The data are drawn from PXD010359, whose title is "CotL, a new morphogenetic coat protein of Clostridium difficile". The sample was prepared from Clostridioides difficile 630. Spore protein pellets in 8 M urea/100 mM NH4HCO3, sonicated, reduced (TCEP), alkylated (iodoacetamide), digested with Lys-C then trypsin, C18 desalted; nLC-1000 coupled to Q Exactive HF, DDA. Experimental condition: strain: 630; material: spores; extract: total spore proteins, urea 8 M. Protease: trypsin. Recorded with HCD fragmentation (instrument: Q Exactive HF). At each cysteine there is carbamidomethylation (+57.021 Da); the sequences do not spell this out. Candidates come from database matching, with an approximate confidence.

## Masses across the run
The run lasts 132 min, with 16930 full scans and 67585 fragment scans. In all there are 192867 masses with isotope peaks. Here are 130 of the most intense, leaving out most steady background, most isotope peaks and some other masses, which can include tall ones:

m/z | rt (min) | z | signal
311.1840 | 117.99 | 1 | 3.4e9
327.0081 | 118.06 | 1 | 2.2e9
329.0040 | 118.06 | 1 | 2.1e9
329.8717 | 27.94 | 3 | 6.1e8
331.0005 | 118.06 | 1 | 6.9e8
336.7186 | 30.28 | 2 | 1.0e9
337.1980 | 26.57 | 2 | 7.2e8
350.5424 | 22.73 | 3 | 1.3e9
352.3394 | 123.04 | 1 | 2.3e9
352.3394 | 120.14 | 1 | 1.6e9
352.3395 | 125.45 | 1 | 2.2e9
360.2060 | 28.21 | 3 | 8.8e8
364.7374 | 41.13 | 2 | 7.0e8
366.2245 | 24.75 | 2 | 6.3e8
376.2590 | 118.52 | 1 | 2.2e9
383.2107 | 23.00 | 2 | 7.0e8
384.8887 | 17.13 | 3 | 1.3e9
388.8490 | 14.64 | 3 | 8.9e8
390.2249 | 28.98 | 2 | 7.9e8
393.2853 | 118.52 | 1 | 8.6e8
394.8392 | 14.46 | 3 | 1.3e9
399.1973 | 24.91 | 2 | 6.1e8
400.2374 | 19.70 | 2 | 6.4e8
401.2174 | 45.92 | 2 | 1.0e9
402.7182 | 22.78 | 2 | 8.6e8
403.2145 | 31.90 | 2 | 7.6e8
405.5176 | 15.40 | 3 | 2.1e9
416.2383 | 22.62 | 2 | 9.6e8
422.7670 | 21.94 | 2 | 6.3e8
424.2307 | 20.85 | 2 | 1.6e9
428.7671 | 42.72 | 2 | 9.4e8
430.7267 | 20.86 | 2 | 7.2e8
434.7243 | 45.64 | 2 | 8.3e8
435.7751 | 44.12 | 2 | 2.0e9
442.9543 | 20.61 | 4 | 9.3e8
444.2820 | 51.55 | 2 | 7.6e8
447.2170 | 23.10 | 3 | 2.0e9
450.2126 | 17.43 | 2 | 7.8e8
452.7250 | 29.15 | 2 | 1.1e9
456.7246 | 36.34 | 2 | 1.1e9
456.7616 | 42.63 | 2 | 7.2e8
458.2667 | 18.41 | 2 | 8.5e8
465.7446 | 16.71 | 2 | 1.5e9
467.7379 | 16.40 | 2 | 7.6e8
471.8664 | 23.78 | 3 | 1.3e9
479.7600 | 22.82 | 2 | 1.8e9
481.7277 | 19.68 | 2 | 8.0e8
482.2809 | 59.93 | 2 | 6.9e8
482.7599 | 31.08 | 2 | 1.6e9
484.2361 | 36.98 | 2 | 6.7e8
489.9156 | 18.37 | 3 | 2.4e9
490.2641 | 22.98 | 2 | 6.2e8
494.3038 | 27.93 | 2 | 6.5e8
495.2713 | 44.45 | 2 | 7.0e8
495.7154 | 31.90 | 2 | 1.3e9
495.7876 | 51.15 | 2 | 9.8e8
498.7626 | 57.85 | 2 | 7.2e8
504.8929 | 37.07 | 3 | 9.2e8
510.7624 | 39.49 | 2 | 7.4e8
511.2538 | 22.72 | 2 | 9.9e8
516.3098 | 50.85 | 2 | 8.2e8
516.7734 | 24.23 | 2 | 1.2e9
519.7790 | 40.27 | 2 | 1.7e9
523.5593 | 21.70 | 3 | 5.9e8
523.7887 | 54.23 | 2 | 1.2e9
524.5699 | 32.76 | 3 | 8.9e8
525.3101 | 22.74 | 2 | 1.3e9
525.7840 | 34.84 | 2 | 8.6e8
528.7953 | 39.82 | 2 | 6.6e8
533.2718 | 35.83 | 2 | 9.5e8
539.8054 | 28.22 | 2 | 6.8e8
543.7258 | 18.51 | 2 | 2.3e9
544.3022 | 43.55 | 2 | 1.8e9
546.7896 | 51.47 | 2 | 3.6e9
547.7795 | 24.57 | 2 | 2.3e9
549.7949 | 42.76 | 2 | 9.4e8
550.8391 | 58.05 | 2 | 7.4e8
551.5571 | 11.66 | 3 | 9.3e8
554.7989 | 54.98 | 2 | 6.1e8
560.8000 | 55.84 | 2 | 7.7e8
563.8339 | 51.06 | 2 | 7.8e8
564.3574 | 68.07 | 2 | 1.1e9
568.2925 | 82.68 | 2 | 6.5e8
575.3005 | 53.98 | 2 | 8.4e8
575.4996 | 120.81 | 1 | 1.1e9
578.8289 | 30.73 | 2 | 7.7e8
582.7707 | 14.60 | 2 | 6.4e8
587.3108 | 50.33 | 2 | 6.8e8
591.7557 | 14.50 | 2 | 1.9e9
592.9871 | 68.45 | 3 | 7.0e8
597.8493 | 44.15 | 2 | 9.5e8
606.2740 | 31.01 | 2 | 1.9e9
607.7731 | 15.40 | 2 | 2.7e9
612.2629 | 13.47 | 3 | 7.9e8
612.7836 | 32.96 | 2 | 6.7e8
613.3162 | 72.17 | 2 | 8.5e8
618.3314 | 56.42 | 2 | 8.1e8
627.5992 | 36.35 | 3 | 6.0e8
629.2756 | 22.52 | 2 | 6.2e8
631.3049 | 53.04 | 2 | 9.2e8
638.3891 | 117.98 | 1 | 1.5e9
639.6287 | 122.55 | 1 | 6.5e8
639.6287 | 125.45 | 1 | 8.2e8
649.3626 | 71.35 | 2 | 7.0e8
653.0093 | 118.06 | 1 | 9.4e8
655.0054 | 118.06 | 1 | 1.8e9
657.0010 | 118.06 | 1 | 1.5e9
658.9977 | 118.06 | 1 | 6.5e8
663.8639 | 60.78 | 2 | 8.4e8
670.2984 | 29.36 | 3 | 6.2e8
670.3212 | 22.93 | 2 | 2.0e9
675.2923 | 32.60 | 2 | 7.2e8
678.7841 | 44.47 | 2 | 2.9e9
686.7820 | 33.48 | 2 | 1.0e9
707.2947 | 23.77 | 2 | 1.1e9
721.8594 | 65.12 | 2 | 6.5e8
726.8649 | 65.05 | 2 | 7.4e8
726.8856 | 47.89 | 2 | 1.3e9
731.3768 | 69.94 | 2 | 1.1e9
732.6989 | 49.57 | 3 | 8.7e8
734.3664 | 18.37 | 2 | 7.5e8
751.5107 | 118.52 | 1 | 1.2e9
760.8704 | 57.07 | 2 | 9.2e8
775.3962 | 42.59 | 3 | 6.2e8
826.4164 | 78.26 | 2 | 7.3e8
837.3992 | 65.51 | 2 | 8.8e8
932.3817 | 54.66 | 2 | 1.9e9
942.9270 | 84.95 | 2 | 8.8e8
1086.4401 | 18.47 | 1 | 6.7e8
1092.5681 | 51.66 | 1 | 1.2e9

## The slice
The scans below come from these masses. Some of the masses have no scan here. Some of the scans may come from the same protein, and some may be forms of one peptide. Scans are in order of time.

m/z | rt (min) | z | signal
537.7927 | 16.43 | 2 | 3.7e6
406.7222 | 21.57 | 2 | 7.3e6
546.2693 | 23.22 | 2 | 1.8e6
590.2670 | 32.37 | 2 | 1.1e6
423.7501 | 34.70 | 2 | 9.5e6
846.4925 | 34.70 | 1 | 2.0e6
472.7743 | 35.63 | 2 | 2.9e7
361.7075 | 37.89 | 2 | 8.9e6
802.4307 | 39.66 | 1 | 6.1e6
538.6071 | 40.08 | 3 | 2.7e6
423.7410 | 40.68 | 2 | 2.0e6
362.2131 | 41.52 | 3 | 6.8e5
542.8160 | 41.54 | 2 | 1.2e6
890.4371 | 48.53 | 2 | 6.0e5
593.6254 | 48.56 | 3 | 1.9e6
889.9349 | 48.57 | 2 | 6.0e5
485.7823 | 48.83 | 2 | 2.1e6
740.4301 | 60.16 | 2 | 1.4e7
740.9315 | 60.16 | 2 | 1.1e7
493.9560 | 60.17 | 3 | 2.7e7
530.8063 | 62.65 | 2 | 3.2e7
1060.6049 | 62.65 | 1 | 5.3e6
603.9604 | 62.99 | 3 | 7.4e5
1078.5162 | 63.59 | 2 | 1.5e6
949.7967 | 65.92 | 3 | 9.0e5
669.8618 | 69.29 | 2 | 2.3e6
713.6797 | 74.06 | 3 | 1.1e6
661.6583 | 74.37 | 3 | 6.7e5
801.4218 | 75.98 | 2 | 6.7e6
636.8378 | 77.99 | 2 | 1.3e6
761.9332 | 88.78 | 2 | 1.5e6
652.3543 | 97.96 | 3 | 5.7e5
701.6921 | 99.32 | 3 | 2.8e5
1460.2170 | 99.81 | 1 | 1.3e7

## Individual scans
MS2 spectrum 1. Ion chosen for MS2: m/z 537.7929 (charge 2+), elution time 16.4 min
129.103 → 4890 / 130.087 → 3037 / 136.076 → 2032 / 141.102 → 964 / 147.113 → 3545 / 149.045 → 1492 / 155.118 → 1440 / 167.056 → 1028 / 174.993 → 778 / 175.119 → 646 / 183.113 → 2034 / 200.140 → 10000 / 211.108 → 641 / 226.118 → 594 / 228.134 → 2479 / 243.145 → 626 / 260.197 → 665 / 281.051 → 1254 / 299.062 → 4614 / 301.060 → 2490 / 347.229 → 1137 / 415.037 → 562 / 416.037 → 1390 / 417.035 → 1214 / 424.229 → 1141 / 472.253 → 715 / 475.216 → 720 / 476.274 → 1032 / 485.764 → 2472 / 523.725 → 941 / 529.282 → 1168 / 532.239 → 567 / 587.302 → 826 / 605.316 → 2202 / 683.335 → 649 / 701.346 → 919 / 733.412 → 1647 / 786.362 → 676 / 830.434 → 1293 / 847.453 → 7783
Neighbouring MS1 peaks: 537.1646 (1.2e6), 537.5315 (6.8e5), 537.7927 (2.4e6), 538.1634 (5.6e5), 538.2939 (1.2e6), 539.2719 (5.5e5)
Candidates, best first:
* NINKEESLK, 99%
Source protein: Uncharacterized protein (CD630_08420, Q18A38)
Peaks accounted for:
  147.11 y(1)
  260.20 y(2)
  347.23 y(3)
  476.27 y(4)
  605.32 y(5)
  733.41 y(6)
  847.45 y(7)
  424.23 y(7) 2+
  228.13 b(2)
  129.10 y(1)-H2O
  130.09 y(1)-NH3
  587.30 y(5)-H2O
  830.43 y(7)-NH3
  211.11 b(2)-NH3
  200.14 a(2)
  529.28 prec-NH3 2+
  243.15 internal-NK

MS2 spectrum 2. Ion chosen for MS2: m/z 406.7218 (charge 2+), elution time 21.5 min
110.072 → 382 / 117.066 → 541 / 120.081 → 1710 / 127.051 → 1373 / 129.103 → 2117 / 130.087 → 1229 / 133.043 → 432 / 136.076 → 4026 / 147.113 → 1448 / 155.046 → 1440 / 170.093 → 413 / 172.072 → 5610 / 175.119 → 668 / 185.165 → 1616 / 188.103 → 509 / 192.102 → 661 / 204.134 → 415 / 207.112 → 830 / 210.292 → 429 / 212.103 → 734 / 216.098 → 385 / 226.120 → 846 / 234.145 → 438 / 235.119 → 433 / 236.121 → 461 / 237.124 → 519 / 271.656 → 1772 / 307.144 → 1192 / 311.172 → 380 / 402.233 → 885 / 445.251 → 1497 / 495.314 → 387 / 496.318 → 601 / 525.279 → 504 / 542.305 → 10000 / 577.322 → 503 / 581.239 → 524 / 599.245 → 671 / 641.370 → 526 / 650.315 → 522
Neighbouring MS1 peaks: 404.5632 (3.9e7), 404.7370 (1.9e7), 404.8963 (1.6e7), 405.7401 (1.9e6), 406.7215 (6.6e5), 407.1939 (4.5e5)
Candidates, best first:
* GNVPNVGR, 98%
Source protein: Xanthine/uracil/thiamine/ascorbate permease family protein (CD630_21070, Q188H4)
Peaks accounted for:
  175.12 y(1)
  445.25 y(4)
  542.31 y(5)
  271.66 y(5) 2+
  641.37 y(6)
  172.07 b(2)
  525.28 y(5)-NH3
  155.05 b(2)-NH3
  212.10 internal-PN
  311.17 internal-NVP

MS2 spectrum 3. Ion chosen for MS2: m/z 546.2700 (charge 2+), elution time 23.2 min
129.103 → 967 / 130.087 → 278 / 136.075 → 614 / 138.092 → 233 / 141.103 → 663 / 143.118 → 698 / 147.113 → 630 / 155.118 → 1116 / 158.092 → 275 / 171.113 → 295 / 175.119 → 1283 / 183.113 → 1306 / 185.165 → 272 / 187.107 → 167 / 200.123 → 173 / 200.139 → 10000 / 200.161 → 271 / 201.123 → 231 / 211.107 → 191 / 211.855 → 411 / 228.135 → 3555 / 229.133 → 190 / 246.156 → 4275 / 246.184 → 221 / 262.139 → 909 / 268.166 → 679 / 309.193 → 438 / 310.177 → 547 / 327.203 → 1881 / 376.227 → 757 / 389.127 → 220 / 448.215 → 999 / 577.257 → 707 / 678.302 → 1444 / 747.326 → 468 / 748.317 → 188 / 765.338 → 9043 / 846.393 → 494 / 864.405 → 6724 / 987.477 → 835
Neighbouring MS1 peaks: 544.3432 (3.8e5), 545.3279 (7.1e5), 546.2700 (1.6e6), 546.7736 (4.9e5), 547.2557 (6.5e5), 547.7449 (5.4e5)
Candidates, best first:
* NLVSTESDAR, 99%
Source protein: Uncharacterized protein (CD630_08420, Q18A38)
Peaks accounted for:
  175.12 y(1)
  246.16 y(2)
  448.22 y(4)
  577.26 y(5)
  678.30 y(6)
  765.34 y(7)
  864.41 y(8)
  228.14 b(2)
  327.20 b(3)
  846.39 b(8)
  158.09 y(1)-NH3
  229.13 y(2)-NH3
  747.33 y(7)-H2O
  748.32 y(7)-NH3
  211.11 b(2)-NH3
  309.19 b(3)-H2O
  310.18 b(3)-NH3
  200.14 a(2)
  187.11 internal-VS

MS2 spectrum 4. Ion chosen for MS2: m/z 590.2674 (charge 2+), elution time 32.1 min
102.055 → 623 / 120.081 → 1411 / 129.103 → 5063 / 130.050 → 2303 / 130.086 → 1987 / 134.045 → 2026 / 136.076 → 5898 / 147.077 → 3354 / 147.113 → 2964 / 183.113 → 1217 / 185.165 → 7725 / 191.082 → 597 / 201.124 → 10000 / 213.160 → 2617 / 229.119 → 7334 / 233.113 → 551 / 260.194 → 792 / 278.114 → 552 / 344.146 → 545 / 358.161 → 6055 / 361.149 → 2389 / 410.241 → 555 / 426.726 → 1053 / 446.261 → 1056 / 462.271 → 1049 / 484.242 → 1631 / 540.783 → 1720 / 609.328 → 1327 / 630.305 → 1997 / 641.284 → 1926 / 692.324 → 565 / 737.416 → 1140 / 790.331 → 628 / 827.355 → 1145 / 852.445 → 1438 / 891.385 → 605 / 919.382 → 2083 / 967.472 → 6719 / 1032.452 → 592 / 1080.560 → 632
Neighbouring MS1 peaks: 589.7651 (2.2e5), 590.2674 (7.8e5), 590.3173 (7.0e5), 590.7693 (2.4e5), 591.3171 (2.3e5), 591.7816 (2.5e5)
Candidates, best first: no reliable match

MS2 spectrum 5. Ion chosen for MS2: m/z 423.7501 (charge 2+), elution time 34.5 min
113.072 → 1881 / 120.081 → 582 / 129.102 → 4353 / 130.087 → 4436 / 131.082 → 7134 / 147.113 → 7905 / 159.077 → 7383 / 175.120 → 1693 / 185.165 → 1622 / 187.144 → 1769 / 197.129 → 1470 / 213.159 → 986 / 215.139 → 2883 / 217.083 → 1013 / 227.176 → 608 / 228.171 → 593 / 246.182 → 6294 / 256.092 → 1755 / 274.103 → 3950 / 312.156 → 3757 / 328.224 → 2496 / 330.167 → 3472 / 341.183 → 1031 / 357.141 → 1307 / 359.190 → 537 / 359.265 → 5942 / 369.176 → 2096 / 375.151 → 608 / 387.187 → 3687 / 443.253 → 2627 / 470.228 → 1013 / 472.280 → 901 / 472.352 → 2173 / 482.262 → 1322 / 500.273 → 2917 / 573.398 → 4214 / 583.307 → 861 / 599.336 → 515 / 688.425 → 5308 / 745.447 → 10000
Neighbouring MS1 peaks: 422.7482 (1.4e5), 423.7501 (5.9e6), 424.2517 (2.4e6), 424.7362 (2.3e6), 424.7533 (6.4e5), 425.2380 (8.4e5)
Candidates, best first:
* TGDTILVK, 99%
Source protein: UDP-N-acetylmuramoyl-tripeptide--D-alanyl-D-alanine ligase (murF, Q182Y9)
Peaks accounted for:
  147.11 y(1)
  246.18 y(2)
  359.27 y(3)
  472.35 y(4)
  573.40 y(5)
  688.43 y(6)
  745.45 y(7)
  159.08 b(2)
  274.10 b(3)
  375.15 b(4)
  129.10 y(1)-H2O
  130.09 y(1)-NH3
  228.17 y(2)-H2O
  256.09 b(3)-H2O
  357.14 b(4)-H2O
  470.23 b(5)-H2O
  583.31 b(6)-H2O
  131.08 a(2)
  185.17 internal-LV-CO
  187.14 internal-TI-CO
  197.13 internal-TI-H2O
  213.16 internal-LV
  215.14 internal-TI
  217.08 internal-DT
  227.18 internal-IL
  312.16 internal-DTI-H2O
  328.22 internal-TIL
  330.17 internal-DTI
  387.19 internal-GDTI
  443.25 internal-DTIL

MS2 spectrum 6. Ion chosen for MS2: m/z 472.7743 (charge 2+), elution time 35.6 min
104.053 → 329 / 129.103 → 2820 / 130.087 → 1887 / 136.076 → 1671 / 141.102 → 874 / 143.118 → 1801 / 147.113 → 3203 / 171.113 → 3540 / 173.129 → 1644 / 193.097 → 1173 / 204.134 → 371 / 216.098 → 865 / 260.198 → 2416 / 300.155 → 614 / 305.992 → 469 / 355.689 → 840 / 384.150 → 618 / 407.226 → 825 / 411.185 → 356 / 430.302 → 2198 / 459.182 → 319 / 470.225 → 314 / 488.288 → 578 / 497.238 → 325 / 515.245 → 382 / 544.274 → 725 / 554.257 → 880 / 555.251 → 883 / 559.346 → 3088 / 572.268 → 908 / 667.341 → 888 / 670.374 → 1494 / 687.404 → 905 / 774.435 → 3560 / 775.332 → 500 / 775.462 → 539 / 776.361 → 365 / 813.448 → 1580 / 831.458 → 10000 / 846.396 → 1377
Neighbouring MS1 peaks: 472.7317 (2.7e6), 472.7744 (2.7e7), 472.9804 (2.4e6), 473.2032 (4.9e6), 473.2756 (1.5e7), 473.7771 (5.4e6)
Candidates, best first:
* LGSQEGILK, 99%
Source protein: UDP-N-acetylmuramoyl-tripeptide--D-alanyl-D-alanine ligase (murF, Q182Y9)
Peaks accounted for:
  147.11 y(1)
  260.20 y(2)
  430.30 y(4)
  559.35 y(5)
  687.40 y(6)
  774.44 y(7)
  831.46 y(8)
  171.11 b(2)
  515.25 b(5)
  572.27 b(6)
  129.10 y(1)-H2O
  130.09 y(1)-NH3
  670.37 y(6)-NH3
  813.45 y(8)-H2O
  407.23 y(8)-H2O 2+
  497.24 b(5)-H2O
  554.26 b(6)-H2O
  667.34 b(7)-H2O
  143.12 a(2)
  544.27 a(6)
  216.10 internal-SQ
  300.16 internal-EGI

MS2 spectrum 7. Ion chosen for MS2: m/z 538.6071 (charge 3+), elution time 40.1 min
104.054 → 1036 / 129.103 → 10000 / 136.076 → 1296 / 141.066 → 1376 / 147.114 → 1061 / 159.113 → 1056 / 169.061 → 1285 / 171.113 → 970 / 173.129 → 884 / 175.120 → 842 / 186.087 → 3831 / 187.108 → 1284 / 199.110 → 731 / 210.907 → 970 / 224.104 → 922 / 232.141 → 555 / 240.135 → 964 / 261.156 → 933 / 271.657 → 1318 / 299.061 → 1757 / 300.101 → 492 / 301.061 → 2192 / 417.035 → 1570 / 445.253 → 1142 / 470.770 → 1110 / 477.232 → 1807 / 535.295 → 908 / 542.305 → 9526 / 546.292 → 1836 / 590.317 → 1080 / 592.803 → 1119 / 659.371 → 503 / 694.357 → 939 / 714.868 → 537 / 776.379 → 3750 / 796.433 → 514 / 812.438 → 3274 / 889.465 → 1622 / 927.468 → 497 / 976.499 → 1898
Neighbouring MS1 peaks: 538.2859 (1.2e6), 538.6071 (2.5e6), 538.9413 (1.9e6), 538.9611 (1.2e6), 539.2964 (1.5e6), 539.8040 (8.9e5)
Compared with scan 2, the neutral mass is about 801.37 Da heavier. Recurring here: that scan's y(1), y(4), y(5) and y(5) 2+.
Candidates, best first:
* ANMLDEKGNVPNVGR, 99%
Source protein: Xanthine/uracil/thiamine/ascorbate permease family protein (CD630_21070, Q188H4)
Peaks accounted for:
  175.12 y(1)
  232.14 y(2)
  445.25 y(4)
  542.31 y(5)
  271.66 y(5) 2+
  812.44 y(8)
  470.77 y(9) 2+
  535.30 y(10) 2+
  592.80 y(11) 2+
  714.87 y(13) 2+
  186.09 b(2)
  169.06 b(2)-NH3
  300.10 b(3)-NH3
  104.05 immonium M
Probably mixed in: VKPTYVMHLPNTSK (3+, m/z 538.96): y(1) 147.11, y(5) 546.29, y(6) 659.37, y(7) 796.43, y(8) 927.47

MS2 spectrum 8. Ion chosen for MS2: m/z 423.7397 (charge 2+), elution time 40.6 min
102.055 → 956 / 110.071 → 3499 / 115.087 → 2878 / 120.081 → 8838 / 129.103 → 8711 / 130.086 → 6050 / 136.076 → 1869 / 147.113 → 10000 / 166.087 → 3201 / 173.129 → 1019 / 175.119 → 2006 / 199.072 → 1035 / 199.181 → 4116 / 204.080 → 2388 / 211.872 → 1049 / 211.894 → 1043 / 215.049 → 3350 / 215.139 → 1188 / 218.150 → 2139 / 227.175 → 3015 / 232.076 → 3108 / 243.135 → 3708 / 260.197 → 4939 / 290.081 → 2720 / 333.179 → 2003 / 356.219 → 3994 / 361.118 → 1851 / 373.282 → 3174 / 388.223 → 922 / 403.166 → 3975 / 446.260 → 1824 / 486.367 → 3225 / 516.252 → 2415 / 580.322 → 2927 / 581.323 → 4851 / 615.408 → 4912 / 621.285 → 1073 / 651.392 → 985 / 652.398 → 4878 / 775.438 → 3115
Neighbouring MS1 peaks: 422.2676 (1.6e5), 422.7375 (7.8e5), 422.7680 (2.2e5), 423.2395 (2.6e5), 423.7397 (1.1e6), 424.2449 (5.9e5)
Candidates, best first:
* ACEILIK, 98%
Source protein: Maltose-6'-phosphate glucosidase (CD630_08640, Q18A53)
Peaks accounted for:
  147.11 y(1)
  260.20 y(2)
  373.28 y(3)
  486.37 y(4)
  615.41 y(5)
  775.44 y(6)
  388.22 y(6) 2+
  232.08 b(2)
  361.12 b(3)
  129.10 y(1)-H2O
  130.09 y(1)-NH3
  204.08 a(2)
  356.22 internal-EIL
  403.17 internal-CEI
  516.25 internal-CEIL
  102.06 immonium E

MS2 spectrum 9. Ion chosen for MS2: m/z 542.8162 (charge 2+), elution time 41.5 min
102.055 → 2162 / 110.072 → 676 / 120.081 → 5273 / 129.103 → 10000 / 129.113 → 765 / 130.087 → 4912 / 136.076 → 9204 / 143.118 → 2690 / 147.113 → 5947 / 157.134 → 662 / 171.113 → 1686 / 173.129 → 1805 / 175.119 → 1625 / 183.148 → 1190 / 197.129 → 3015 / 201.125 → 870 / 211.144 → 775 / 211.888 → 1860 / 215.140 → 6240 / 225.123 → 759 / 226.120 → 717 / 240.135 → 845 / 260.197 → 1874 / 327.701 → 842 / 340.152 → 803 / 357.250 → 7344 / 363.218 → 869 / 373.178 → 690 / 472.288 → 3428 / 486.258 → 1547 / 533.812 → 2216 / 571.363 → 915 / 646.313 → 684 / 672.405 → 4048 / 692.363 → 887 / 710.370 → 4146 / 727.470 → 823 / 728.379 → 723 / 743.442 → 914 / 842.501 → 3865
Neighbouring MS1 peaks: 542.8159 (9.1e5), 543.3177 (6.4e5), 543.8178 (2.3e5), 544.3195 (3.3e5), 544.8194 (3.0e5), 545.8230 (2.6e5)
Candidates, best first:
* ELDEKIPLK, 90%
Source protein: Maltose-6'-phosphate glucosidase (CD630_08640, Q18A53)
Peaks accounted for:
  147.11 y(1)
  260.20 y(2)
  357.25 y(3)
  727.47 y(6)
  842.50 y(7)
  728.38 b(6)
  129.10 y(1)-H2O
  130.09 y(1)-NH3
  225.12 b(2)-H2O
  340.15 b(3)-H2O
  710.37 b(6)-H2O
  102.06 a(1)
  215.14 a(2)
  533.81 prec-H2O 2+
  183.15 internal-IP-CO
  211.14 internal-IP
  486.26 internal-LDEK

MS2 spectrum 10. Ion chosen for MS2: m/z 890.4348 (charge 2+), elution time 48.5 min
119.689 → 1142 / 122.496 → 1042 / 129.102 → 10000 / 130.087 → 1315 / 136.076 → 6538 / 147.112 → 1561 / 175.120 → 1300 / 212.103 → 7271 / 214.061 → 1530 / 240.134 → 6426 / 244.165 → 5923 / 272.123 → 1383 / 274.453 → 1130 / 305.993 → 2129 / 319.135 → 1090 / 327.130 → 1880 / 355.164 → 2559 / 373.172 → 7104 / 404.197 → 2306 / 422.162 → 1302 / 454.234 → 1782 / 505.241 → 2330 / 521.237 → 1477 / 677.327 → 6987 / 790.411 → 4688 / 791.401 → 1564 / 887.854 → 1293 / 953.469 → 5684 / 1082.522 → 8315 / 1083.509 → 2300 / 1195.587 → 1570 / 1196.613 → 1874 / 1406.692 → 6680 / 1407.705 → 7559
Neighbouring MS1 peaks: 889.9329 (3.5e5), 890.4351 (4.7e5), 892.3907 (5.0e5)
Candidates, best first:
* EKDPNIEYLATTCPK selected as M+1, 99%
Source protein: Maltose-6'-phosphate glucosidase (CD630_08640, Q18A53)
Peaks accounted for:
  147.11 y(1)
  244.17 y(2)
  404.20 y(3)
  505.24 y(4)
  677.33 y(6)
  790.41 y(7)
  953.47 y(8)
  1082.52 y(9)
  1195.59 y(10)
  1406.69 y(12)
  373.17 b(3)
  129.10 y(1)-H2O
  130.09 y(1)-NH3
  240.13 b(2)-H2O
  355.16 b(3)-H2O
  212.10 internal-PN
  327.13 internal-DPN
  136.08 immonium Y
  1407.71 y(12) isotope

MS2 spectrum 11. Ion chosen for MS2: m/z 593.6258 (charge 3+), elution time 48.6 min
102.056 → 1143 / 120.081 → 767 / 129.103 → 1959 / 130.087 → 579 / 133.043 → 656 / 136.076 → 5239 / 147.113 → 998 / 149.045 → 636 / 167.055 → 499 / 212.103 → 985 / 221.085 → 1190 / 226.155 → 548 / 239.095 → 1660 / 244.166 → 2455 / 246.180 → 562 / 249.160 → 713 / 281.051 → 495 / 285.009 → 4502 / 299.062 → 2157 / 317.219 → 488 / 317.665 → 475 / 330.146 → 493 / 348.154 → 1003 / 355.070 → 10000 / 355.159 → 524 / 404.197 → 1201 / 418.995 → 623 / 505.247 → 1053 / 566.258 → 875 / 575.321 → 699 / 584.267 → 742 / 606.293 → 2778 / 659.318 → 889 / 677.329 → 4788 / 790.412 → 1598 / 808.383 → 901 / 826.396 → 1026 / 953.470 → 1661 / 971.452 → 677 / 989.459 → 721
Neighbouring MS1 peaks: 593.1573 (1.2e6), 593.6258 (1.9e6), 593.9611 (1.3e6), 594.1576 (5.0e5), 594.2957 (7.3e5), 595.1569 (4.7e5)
Candidates, best first:
* EKDPNIEYLATTCPK, 99%
Source protein: Maltose-6'-phosphate glucosidase (CD630_08640, Q18A53)
Peaks accounted for:
  147.11 y(1)
  244.17 y(2)
  404.20 y(3)
  505.25 y(4)
  606.29 y(5)
  677.33 y(6)
  790.41 y(7)
  953.47 y(8)
  584.27 b(5)
  826.40 b(7)
  989.46 b(8)
  129.10 y(1)-H2O
  130.09 y(1)-NH3
  226.16 y(2)-H2O
  659.32 y(6)-H2O
  355.16 b(3)-H2O
  566.26 b(5)-H2O
  808.38 b(7)-H2O
  971.45 b(8)-H2O
  102.06 a(1)
  212.10 internal-PN
  133.04 immonium C(cam)
  136.08 immonium Y

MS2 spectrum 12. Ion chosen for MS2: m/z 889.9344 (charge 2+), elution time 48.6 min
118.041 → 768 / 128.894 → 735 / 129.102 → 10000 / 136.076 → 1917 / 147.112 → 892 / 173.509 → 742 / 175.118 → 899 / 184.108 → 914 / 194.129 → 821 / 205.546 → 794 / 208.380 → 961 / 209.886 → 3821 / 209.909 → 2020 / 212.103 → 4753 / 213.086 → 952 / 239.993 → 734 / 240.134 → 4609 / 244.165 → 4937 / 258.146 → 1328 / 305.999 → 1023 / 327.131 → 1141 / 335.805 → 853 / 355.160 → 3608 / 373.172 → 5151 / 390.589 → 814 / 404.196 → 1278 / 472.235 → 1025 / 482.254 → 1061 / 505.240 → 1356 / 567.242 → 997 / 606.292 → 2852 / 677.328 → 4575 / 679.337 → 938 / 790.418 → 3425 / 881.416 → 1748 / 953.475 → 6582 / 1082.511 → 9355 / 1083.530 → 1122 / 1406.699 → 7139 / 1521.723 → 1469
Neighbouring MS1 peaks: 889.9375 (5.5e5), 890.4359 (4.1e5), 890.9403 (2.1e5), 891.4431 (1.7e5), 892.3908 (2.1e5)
Same neutral mass as scan 11, in a different charge state and at about the same time. Recurring here: scan 11's y(1), y(2), y(3), y(4), y(5), y(6), y(7) and y(8).
Candidates, best first:
* EKDPNIEYLATTCPK, 99%
Source protein: Maltose-6'-phosphate glucosidase (CD630_08640, Q18A53)
Peaks accounted for:
  147.11 y(1)
  244.17 y(2)
  404.20 y(3)
  505.24 y(4)
  606.29 y(5)
  677.33 y(6)
  790.42 y(7)
  953.48 y(8)
  1082.51 y(9)
  1406.70 y(12)
  1521.72 y(13)
  258.15 b(2)
  373.17 b(3)
  129.10 y(1)-H2O
  240.13 b(2)-H2O
  355.16 b(3)-H2O
  567.24 b(5)-NH3
  679.34 b(6)-H2O
  881.42 prec-NH3 2+
  184.11 internal-PN-CO
  212.10 internal-PN
  213.09 internal-DP
  327.13 internal-DPN
  136.08 immonium Y

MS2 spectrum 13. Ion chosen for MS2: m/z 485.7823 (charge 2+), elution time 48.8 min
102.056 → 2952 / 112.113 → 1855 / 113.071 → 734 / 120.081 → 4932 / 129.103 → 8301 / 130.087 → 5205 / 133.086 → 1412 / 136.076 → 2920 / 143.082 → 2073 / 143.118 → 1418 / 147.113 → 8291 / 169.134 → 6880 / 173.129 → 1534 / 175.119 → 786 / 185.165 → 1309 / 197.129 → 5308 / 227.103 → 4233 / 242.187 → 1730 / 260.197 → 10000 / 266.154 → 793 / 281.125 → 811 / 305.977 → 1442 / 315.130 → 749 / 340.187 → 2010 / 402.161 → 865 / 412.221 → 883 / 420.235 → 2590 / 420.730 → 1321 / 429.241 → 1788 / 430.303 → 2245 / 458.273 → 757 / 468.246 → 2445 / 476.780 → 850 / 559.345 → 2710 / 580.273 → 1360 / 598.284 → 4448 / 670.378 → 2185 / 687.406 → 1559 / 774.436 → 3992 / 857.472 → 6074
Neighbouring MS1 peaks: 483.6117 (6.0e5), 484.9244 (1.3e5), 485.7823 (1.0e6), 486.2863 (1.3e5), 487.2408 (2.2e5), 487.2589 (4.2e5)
Candidates, best first: unassigned

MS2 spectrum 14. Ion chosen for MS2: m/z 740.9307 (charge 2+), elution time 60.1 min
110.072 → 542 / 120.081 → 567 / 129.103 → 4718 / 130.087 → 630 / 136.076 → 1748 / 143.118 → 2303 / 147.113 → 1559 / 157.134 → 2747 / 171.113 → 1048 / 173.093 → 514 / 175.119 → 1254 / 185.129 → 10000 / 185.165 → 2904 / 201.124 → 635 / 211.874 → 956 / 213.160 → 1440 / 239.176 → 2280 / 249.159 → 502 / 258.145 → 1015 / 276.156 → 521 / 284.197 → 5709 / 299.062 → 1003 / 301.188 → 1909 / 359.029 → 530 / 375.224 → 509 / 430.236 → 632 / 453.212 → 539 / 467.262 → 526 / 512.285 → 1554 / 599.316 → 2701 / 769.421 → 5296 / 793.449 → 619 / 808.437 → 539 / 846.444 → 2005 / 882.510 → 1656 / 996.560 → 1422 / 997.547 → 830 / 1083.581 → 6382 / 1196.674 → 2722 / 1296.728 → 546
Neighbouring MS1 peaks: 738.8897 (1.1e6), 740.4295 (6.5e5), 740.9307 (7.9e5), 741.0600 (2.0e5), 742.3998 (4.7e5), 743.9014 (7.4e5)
Candidates, best first:
* IAVISNIGLSHVEK selected as M+1, 99%
Source protein: UDP-N-acetylmuramoyl-tripeptide--D-alanyl-D-alanine ligase (murF, Q182Y9)
Peaks accounted for:
  147.11 y(1)
  276.16 y(2)
  375.22 y(3)
  512.29 y(4)
  599.32 y(5)
  769.42 y(7)
  882.51 y(8)
  996.56 y(9)
  1083.58 y(10)
  1196.67 y(11)
  185.13 b(2)
  284.20 b(3)
  129.10 y(1)-H2O
  130.09 y(1)-NH3
  258.15 y(2)-H2O
  157.13 a(2)
  143.12 internal-AV-CO
  171.11 internal-AV
  185.17 internal-VI-CO
  201.12 internal-IS
  213.16 internal-VI
  453.21 internal-SHVE
  110.07 immonium H

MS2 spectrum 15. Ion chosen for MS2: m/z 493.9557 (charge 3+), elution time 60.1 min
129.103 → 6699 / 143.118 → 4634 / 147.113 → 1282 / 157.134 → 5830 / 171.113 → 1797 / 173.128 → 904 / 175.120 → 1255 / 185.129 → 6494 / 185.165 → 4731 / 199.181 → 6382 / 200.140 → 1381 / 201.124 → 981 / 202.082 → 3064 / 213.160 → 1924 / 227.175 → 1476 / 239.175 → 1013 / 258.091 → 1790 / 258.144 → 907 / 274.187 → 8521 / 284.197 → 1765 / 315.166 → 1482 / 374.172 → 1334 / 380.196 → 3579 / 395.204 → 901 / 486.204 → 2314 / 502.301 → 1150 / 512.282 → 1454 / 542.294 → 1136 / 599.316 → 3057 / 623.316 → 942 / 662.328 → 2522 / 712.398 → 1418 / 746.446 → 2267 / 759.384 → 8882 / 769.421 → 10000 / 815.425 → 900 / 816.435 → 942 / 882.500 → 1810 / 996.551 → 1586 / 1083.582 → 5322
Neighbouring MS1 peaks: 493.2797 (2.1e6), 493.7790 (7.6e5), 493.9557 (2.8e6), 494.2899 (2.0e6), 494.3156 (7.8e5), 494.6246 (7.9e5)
Candidates, best first:
* IAVISNIGLSHVEK, 99%
Source protein: UDP-N-acetylmuramoyl-tripeptide--D-alanyl-D-alanine ligase (murF, Q182Y9)
Peaks accounted for:
  147.11 y(1)
  512.28 y(4)
  599.32 y(5)
  712.40 y(6)
  769.42 y(7)
  882.50 y(8)
  996.55 y(9)
  1083.58 y(10)
  542.29 y(10) 2+
  185.13 b(2)
  284.20 b(3)
  129.10 y(1)-H2O
  258.14 y(2)-H2O
  157.13 a(2)
  315.17 internal-ISN
  395.20 internal-GLSH

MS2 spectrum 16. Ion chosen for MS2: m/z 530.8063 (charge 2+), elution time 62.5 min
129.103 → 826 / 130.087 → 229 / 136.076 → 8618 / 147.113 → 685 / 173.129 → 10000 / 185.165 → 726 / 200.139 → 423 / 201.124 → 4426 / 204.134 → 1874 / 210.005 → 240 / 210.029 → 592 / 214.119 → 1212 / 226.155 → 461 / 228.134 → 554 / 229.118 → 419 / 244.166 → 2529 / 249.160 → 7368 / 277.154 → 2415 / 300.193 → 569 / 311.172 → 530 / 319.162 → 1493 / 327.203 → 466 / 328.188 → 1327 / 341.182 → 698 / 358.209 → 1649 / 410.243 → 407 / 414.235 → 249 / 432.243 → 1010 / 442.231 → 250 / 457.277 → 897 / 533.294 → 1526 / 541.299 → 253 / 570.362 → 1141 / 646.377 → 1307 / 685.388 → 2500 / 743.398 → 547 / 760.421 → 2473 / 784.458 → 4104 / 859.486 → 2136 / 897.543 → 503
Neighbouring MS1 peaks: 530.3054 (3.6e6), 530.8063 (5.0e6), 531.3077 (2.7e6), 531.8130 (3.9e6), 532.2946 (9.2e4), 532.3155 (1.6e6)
Candidates, best first:
* YLVDIVNPK, 99%
Source protein: UDP-N-acetylmuramoyl-tripeptide--D-alanyl-D-alanine ligase (murF, Q182Y9)
Peaks accounted for:
  147.11 y(1)
  244.17 y(2)
  358.21 y(3)
  457.28 y(4)
  570.36 y(5)
  685.39 y(6)
  784.46 y(7)
  897.54 y(8)
  277.15 b(2)
  129.10 y(1)-H2O
  130.09 y(1)-NH3
  226.16 y(2)-H2O
  341.18 y(3)-NH3
  249.16 a(2)
  201.12 internal-DI-CO
  214.12 internal-VN
  229.12 internal-DI
  311.17 internal-VNP
  327.20 internal-IVN
  328.19 internal-LVD
  442.23 internal-DIVN
  136.08 immonium Y

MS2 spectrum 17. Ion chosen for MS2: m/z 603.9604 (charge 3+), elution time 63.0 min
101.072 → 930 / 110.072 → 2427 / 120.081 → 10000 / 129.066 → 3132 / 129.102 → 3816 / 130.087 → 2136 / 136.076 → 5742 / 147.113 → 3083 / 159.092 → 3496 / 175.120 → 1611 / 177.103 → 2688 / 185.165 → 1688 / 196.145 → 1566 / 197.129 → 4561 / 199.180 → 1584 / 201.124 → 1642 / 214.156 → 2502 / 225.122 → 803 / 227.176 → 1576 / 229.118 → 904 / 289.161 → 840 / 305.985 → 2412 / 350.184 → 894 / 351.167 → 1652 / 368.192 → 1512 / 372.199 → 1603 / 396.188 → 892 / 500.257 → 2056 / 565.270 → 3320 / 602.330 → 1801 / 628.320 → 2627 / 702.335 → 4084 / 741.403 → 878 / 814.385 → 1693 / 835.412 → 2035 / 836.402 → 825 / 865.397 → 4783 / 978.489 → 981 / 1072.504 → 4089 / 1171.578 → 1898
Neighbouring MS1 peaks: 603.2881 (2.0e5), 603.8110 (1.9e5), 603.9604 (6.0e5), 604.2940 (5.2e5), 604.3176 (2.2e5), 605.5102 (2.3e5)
Candidates, best first:
* QLGFNSANIYHFENR, 90%
Source protein: UDP-N-acetylmuramoyl-tripeptide--D-alanyl-D-alanine ligase (murF, Q182Y9)
Peaks accounted for:
  175.12 y(1)
  289.16 y(2)
  565.27 y(4)
  702.34 y(5)
  865.40 y(6)
  978.49 y(7)
  225.12 b(2)-NH3
  814.39 b(8)-H2O
  101.07 a(1)
  214.16 a(2)
  110.07 immonium H
  120.08 immonium F
  136.08 immonium Y

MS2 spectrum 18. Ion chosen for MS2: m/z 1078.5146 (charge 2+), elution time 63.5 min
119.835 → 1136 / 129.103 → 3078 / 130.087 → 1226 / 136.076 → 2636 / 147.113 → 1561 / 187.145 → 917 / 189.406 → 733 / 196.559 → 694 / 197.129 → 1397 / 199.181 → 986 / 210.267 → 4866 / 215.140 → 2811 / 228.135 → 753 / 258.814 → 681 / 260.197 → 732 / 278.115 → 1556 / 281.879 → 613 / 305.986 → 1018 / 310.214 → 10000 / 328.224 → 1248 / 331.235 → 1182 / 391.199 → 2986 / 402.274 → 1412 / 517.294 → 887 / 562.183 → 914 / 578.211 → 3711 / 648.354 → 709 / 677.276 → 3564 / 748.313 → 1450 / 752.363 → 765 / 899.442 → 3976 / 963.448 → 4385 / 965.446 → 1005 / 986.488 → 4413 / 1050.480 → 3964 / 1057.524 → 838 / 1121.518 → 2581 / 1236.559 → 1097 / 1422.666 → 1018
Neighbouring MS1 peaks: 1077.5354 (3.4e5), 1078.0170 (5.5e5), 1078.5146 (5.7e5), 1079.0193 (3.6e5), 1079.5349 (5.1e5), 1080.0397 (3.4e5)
Candidates, best first:
* LTIINDSYNASPDSM[+15.9949]DAALK selected as M+1, 95%
Source protein: UDP-N-acetylmuramoyl-tripeptide--D-alanyl-D-alanine ligase (murF, Q182Y9)
Peaks accounted for:
  147.11 y(1)
  260.20 y(2)
  331.24 y(3)
  402.27 y(4)
  517.29 y(5)
  963.45 y(9)
  1050.48 y(10)
  1121.52 y(11)
  215.14 b(2)
  328.22 b(3)
  129.10 y(1)-H2O
  130.09 y(1)-NH3
  986.49 y(10)-CH4SO
  1057.52 y(11)-CH4SO
  197.13 b(2)-H2O
  310.21 b(3)-H2O
  187.15 a(2)
  228.14 internal-IN
  278.12 internal-YN
  562.18 internal-PDSM[+15.9949]D
  136.08 immonium Y

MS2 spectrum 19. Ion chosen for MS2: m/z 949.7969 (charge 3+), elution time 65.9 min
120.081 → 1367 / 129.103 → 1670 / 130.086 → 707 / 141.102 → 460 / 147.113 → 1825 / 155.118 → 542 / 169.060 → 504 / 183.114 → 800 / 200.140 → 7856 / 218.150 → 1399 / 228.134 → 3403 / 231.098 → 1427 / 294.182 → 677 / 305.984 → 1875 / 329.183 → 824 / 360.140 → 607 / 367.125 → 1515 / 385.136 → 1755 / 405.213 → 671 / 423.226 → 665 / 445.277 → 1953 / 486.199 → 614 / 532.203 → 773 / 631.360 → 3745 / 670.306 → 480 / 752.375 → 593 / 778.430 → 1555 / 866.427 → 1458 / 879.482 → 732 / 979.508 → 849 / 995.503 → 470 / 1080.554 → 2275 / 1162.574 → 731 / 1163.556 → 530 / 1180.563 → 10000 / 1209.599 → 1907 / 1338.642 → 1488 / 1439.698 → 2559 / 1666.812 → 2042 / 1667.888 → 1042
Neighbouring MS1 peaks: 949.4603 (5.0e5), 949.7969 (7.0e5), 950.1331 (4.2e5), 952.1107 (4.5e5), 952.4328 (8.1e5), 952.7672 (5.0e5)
Candidates, best first: none found

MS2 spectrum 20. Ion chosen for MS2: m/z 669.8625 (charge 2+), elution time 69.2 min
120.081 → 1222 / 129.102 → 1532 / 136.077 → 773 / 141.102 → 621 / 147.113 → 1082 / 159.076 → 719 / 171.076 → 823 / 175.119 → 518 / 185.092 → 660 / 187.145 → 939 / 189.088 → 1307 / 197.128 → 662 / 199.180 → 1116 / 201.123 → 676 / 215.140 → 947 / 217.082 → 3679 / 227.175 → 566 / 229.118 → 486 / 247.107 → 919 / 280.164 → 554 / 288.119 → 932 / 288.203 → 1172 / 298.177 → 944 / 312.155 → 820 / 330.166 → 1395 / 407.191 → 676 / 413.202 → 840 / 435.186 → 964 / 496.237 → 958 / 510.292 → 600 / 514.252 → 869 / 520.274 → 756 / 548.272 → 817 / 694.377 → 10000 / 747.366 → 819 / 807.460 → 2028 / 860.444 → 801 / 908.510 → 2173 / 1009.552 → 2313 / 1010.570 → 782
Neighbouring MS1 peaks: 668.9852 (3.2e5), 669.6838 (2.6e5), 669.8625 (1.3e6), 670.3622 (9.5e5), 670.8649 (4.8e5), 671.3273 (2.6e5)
Candidates, best first:
* TDLTTIPSSYLK, 99%
Source protein: Maltose-6'-phosphate glucosidase (CD630_08640, Q18A53)
Peaks accounted for:
  147.11 y(1)
  510.29 y(4)
  694.38 y(6)
  807.46 y(7)
  908.51 y(8)
  1009.55 y(9)
  217.08 b(2)
  330.17 b(3)
  129.10 y(1)-H2O
  312.16 b(3)-H2O
  413.20 b(4)-H2O
  514.25 b(5)-H2O
  189.09 a(2)
  185.09 internal-PS
  187.15 internal-LT-CO
  197.13 internal-LT-H2O
  201.12 internal-DL-CO
  215.14 internal-LT
  229.12 internal-DL
  280.16 internal-IPS-H2O
  298.18 internal-IPS
  435.19 internal-PSSY
  548.27 internal-PSSYL
  136.08 immonium Y

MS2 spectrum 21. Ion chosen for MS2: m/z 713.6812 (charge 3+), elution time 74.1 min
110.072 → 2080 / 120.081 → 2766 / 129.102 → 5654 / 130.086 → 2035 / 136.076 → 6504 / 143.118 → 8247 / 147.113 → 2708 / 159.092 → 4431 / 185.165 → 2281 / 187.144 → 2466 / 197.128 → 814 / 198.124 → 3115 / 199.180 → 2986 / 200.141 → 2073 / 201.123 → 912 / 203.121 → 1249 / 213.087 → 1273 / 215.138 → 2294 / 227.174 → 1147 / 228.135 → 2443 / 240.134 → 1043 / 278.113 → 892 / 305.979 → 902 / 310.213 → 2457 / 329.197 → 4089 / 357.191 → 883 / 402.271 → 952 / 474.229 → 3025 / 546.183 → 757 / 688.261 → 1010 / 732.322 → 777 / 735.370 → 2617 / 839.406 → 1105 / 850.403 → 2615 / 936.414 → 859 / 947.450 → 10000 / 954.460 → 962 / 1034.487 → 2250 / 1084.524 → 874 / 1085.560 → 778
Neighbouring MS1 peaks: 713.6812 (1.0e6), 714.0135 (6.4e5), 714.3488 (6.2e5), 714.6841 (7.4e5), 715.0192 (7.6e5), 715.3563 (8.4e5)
Candidates, best first:
* LTIINDSYNASPDSMDAALK, 90%
Source protein: UDP-N-acetylmuramoyl-tripeptide--D-alanyl-D-alanine ligase (murF, Q182Y9)
Peaks accounted for:
  147.11 y(1)
  402.27 y(4)
  735.37 y(7)
  850.40 y(8)
  947.45 y(9)
  474.23 y(9) 2+
  1034.49 y(10)
  215.14 b(2)
  129.10 y(1)-H2O
  130.09 y(1)-NH3
  197.13 b(2)-H2O
  310.21 b(3)-H2O
  187.14 a(2)
  199.18 internal-II-CO
  200.14 internal-IN-CO
  213.09 internal-PD
  227.17 internal-II
  228.14 internal-IN
  278.11 internal-YN
  546.18 internal-PDSMD
  136.08 immonium Y

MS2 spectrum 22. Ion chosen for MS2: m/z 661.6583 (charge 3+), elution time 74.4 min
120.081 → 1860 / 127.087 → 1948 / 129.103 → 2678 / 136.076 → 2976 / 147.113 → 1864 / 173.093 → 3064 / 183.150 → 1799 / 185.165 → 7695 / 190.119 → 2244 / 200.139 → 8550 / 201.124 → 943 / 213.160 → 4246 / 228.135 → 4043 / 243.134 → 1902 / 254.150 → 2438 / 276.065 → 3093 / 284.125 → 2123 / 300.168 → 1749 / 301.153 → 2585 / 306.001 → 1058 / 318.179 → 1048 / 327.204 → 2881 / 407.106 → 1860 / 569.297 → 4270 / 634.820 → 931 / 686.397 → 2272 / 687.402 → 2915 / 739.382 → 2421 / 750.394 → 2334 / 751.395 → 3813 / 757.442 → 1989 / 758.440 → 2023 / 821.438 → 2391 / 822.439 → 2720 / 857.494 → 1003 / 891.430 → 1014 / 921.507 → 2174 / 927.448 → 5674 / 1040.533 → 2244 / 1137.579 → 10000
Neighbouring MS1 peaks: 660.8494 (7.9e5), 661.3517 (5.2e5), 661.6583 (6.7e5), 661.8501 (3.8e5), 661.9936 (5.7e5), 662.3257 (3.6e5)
Candidates, best first:
* VINICDMPIGMEHNIAR, 90%
Source protein: Maltose-6'-phosphate glucosidase (CD630_08640, Q18A53)
Peaks accounted for:
  739.38 y(6)
  927.45 y(8)
  1040.53 y(9)
  1137.58 y(10)
  569.30 y(10) 2+
  634.82 y(11) 2+
  213.16 b(2)
  327.20 b(3)
  185.17 a(2)
  407.11 internal-CDM

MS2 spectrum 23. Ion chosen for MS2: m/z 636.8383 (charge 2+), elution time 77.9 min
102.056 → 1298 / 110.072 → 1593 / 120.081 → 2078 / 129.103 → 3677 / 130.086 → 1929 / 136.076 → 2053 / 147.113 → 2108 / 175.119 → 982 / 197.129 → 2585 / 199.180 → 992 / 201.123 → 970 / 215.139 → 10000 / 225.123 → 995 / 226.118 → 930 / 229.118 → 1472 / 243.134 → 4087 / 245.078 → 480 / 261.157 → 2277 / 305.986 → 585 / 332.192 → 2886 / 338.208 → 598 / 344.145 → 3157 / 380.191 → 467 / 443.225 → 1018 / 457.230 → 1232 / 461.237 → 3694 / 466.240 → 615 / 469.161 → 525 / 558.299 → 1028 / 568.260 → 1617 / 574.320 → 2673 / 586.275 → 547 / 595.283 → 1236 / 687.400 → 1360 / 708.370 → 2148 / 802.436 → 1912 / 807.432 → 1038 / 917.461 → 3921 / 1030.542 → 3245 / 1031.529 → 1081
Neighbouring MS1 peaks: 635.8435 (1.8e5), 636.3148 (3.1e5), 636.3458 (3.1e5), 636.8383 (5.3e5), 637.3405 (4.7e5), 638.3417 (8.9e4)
Candidates, best first:
* ELLDDLIEANK, 99%
Source protein: Maltose-6'-phosphate glucosidase (CD630_08640, Q18A53)
Peaks accounted for:
  147.11 y(1)
  261.16 y(2)
  332.19 y(3)
  461.24 y(4)
  574.32 y(5)
  687.40 y(6)
  802.44 y(7)
  917.46 y(8)
  1030.54 y(9)
  243.13 b(2)
  586.28 b(5)
  129.10 y(1)-H2O
  130.09 y(1)-NH3
  443.23 y(4)-H2O
  225.12 b(2)-H2O
  338.21 b(3)-H2O
  568.26 b(5)-H2O
  102.06 a(1)
  215.14 a(2)
  201.12 internal-LD-CO
  229.12 internal-LD
  344.15 internal-LDD
  457.23 internal-LLDD

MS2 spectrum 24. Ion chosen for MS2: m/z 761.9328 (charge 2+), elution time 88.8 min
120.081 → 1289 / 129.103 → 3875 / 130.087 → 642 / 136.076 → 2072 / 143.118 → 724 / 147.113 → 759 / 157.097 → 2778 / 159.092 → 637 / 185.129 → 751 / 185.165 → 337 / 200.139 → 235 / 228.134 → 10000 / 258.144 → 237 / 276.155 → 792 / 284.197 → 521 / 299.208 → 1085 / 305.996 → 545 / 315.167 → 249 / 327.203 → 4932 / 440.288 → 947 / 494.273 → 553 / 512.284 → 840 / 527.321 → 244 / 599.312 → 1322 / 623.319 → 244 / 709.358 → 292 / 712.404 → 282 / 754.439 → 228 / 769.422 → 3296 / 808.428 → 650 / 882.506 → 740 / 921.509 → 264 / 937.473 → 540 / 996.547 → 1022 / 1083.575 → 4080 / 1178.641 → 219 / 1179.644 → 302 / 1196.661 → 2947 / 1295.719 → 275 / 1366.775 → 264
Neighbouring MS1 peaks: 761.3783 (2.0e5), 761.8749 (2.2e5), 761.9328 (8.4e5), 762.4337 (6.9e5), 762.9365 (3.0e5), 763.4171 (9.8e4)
Against scan 15, the neutral mass is about 43.01 Da heavier. The peaks in common include that scan's y(1), y(4), y(5), y(6), y(7), y(8), y(9) and y(10). Moved by the same mass: scan 15's b(2) to 228.13, b(3) to 327.20.
Candidates, best first:
* [+43.0058]-IAVISNIGLSHVEK, 90%
Source protein: UDP-N-acetylmuramoyl-tripeptide--D-alanyl-D-alanine ligase (murF, Q182Y9)
Peaks accounted for:
  147.11 y(1)
  276.16 y(2)
  512.28 y(4)
  599.31 y(5)
  712.40 y(6)
  769.42 y(7)
  882.51 y(8)
  996.55 y(9)
  1083.58 y(10)
  1196.66 y(11)
  1295.72 y(12)
  1366.78 y(13)
  157.10 b(1)
  228.13 b(2)
  327.20 b(3)
  440.29 b(4)
  527.32 b(5)
  754.44 b(7)
  130.09 y(1)-NH3
  258.14 y(2)-H2O
  494.27 y(4)-H2O
  1178.64 y(11)-H2O
  1179.64 y(11)-NH3
  129.10 a(1)
  200.14 a(2)
  299.21 a(3)
  284.20 internal-AVI
  315.17 internal-ISN

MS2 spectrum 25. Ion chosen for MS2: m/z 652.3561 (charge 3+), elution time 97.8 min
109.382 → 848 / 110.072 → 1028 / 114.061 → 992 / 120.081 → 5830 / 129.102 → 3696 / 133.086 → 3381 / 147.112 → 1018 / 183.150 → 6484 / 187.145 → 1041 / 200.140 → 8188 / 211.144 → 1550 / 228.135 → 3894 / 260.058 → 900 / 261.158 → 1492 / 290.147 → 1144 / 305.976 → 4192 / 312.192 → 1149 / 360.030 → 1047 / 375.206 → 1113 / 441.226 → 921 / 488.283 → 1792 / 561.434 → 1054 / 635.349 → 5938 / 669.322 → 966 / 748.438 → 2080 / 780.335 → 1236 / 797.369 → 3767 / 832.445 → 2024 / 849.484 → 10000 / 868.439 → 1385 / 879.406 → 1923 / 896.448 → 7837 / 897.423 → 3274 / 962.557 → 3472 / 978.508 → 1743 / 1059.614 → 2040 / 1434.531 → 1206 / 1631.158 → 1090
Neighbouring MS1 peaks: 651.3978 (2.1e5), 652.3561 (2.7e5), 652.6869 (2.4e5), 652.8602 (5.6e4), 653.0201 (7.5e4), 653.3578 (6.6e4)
Candidates, best first:
* NLNNHFGVPLTLFNLNK, 99%
Source protein: UDP-N-acetylmuramoyl-tripeptide--D-alanyl-D-alanine ligase (murF, Q182Y9)
Peaks accounted for:
  147.11 y(1)
  261.16 y(2)
  488.28 y(4)
  635.35 y(5)
  748.44 y(6)
  849.48 y(7)
  962.56 y(8)
  1059.61 y(9)
  228.14 b(2)
  797.37 b(7)
  896.45 b(8)
  129.10 y(1)-H2O
  832.45 y(7)-NH3
  780.34 b(7)-NH3
  879.41 b(8)-NH3
  200.14 a(2)
  868.44 a(8)
  183.15 internal-PL-CO
  211.14 internal-PL
  312.19 internal-PLT
  375.21 internal-LFN
  441.23 internal-HFGV
  110.07 immonium H
  120.08 immonium F

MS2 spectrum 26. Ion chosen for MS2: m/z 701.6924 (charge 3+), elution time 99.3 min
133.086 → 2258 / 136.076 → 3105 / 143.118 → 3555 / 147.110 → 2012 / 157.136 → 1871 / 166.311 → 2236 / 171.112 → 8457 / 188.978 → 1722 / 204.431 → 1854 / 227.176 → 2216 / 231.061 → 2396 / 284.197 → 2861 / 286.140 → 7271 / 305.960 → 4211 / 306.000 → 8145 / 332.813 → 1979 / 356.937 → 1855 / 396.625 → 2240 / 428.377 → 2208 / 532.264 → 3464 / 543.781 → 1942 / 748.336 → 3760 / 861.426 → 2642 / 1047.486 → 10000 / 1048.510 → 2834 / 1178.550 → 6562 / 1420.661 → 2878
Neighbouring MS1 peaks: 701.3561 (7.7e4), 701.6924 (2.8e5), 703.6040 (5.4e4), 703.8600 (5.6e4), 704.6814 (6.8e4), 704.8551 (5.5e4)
Candidates, best first:
* VAILGDILEMGEISEYGHR selected as M+1, 90%
Source protein: UDP-N-acetylmuramoyl-tripeptide--D-alanyl-D-alanine ligase (murF, Q182Y9)
Peaks accounted for:
  532.26 y(4)
  748.34 y(6)
  861.43 y(7)
  1047.49 y(9)
  1420.66 y(12)
  171.11 b(2)
  284.20 b(3)
  143.12 a(2)
  227.18 internal-IL
  286.14 internal-LGD
  136.08 immonium Y

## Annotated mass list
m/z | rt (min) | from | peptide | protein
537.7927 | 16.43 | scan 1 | NINKEESLK | Uncharacterized protein (Q18A38)
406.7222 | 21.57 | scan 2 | GNVPNVGR | Xanthine/uracil/thiamine/ascorbate permease family protein (Q188H4)
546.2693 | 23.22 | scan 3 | NLVSTESDAR | Uncharacterized protein (Q18A38)
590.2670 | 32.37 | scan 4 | unknown | -
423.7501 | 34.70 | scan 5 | TGDTILVK | murF
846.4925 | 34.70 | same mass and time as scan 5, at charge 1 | TGDTILVK | murF
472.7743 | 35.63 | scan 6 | LGSQEGILK | murF
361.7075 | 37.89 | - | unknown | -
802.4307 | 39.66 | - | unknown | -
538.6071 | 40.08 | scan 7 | ANMLDEKGNVPNVGR | Xanthine/uracil/thiamine/ascorbate permease family protein (Q188H4)
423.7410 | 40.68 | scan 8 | ACEILIK | Maltose-6'-phosphate glucosidase (Q18A53)
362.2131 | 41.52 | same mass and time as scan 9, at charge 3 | ELDEKIPLK | Maltose-6'-phosphate glucosidase (Q18A53)
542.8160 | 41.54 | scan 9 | ELDEKIPLK | Maltose-6'-phosphate glucosidase (Q18A53)
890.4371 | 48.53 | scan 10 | EKDPNIEYLATTCPK selected as M+1 | Maltose-6'-phosphate glucosidase (Q18A53)
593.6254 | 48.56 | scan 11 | EKDPNIEYLATTCPK | Maltose-6'-phosphate glucosidase (Q18A53)
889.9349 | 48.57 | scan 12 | EKDPNIEYLATTCPK | Maltose-6'-phosphate glucosidase (Q18A53)
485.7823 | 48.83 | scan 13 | unknown | -
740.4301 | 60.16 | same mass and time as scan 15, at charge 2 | IAVISNIGLSHVEK | murF
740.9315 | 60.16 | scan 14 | IAVISNIGLSHVEK selected as M+1 | murF
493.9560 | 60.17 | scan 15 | IAVISNIGLSHVEK | murF
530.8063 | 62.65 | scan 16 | YLVDIVNPK | murF
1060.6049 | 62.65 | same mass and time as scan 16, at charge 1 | YLVDIVNPK | murF
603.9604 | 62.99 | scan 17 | QLGFNSANIYHFENR | murF
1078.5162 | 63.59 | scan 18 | LTIINDSYNASPDSM[+15.9949]DAALK selected as M+1 | murF
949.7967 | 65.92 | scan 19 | unknown | -
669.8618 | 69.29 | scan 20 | TDLTTIPSSYLK | Maltose-6'-phosphate glucosidase (Q18A53)
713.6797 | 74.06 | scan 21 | LTIINDSYNASPDSMDAALK | murF
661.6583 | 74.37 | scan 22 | VINICDMPIGMEHNIAR | Maltose-6'-phosphate glucosidase (Q18A53)
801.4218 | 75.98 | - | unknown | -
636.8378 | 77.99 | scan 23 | ELLDDLIEANK | Maltose-6'-phosphate glucosidase (Q18A53)
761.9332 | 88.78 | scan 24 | [+43.0058]-IAVISNIGLSHVEK | murF
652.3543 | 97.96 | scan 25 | NLNNHFGVPLTLFNLNK | murF
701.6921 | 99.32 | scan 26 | VAILGDILEMGEISEYGHR selected as M+1 | murF
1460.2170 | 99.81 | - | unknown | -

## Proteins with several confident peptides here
- Scans 1 and 3: 2 peptides of Uncharacterized protein (CD630_08420, Q18A38). These scans cover residues 44-53 and 66-74 of its 284 residues.
- Scans 2 and 7: 2 peptides of Xanthine/uracil/thiamine/ascorbate permease family protein (CD630_21070, Q188H4). These scans cover residues 287-301 of its 458 residues.
- Scans 5, 6, 14, 15, 16, 17, 18, 21, 24, 25 and 26: 8 peptides of UDP-N-acetylmuramoyl-tripeptide--D-alanyl-D-alanine ligase (murF, Q182Y9). These scans cover residues 141-157, 176-207, 331-350, 360-378, 407-421 and 434-441 of its 457 residues.
- Scans 8, 9, 10, 11, 12, 20, 22 and 23: 6 peptides of Maltose-6'-phosphate glucosidase (CD630_08640, Q18A53). These scans cover residues 51-72, 94-102, 165-181, 256-267 and 425-435 of its 442 residues.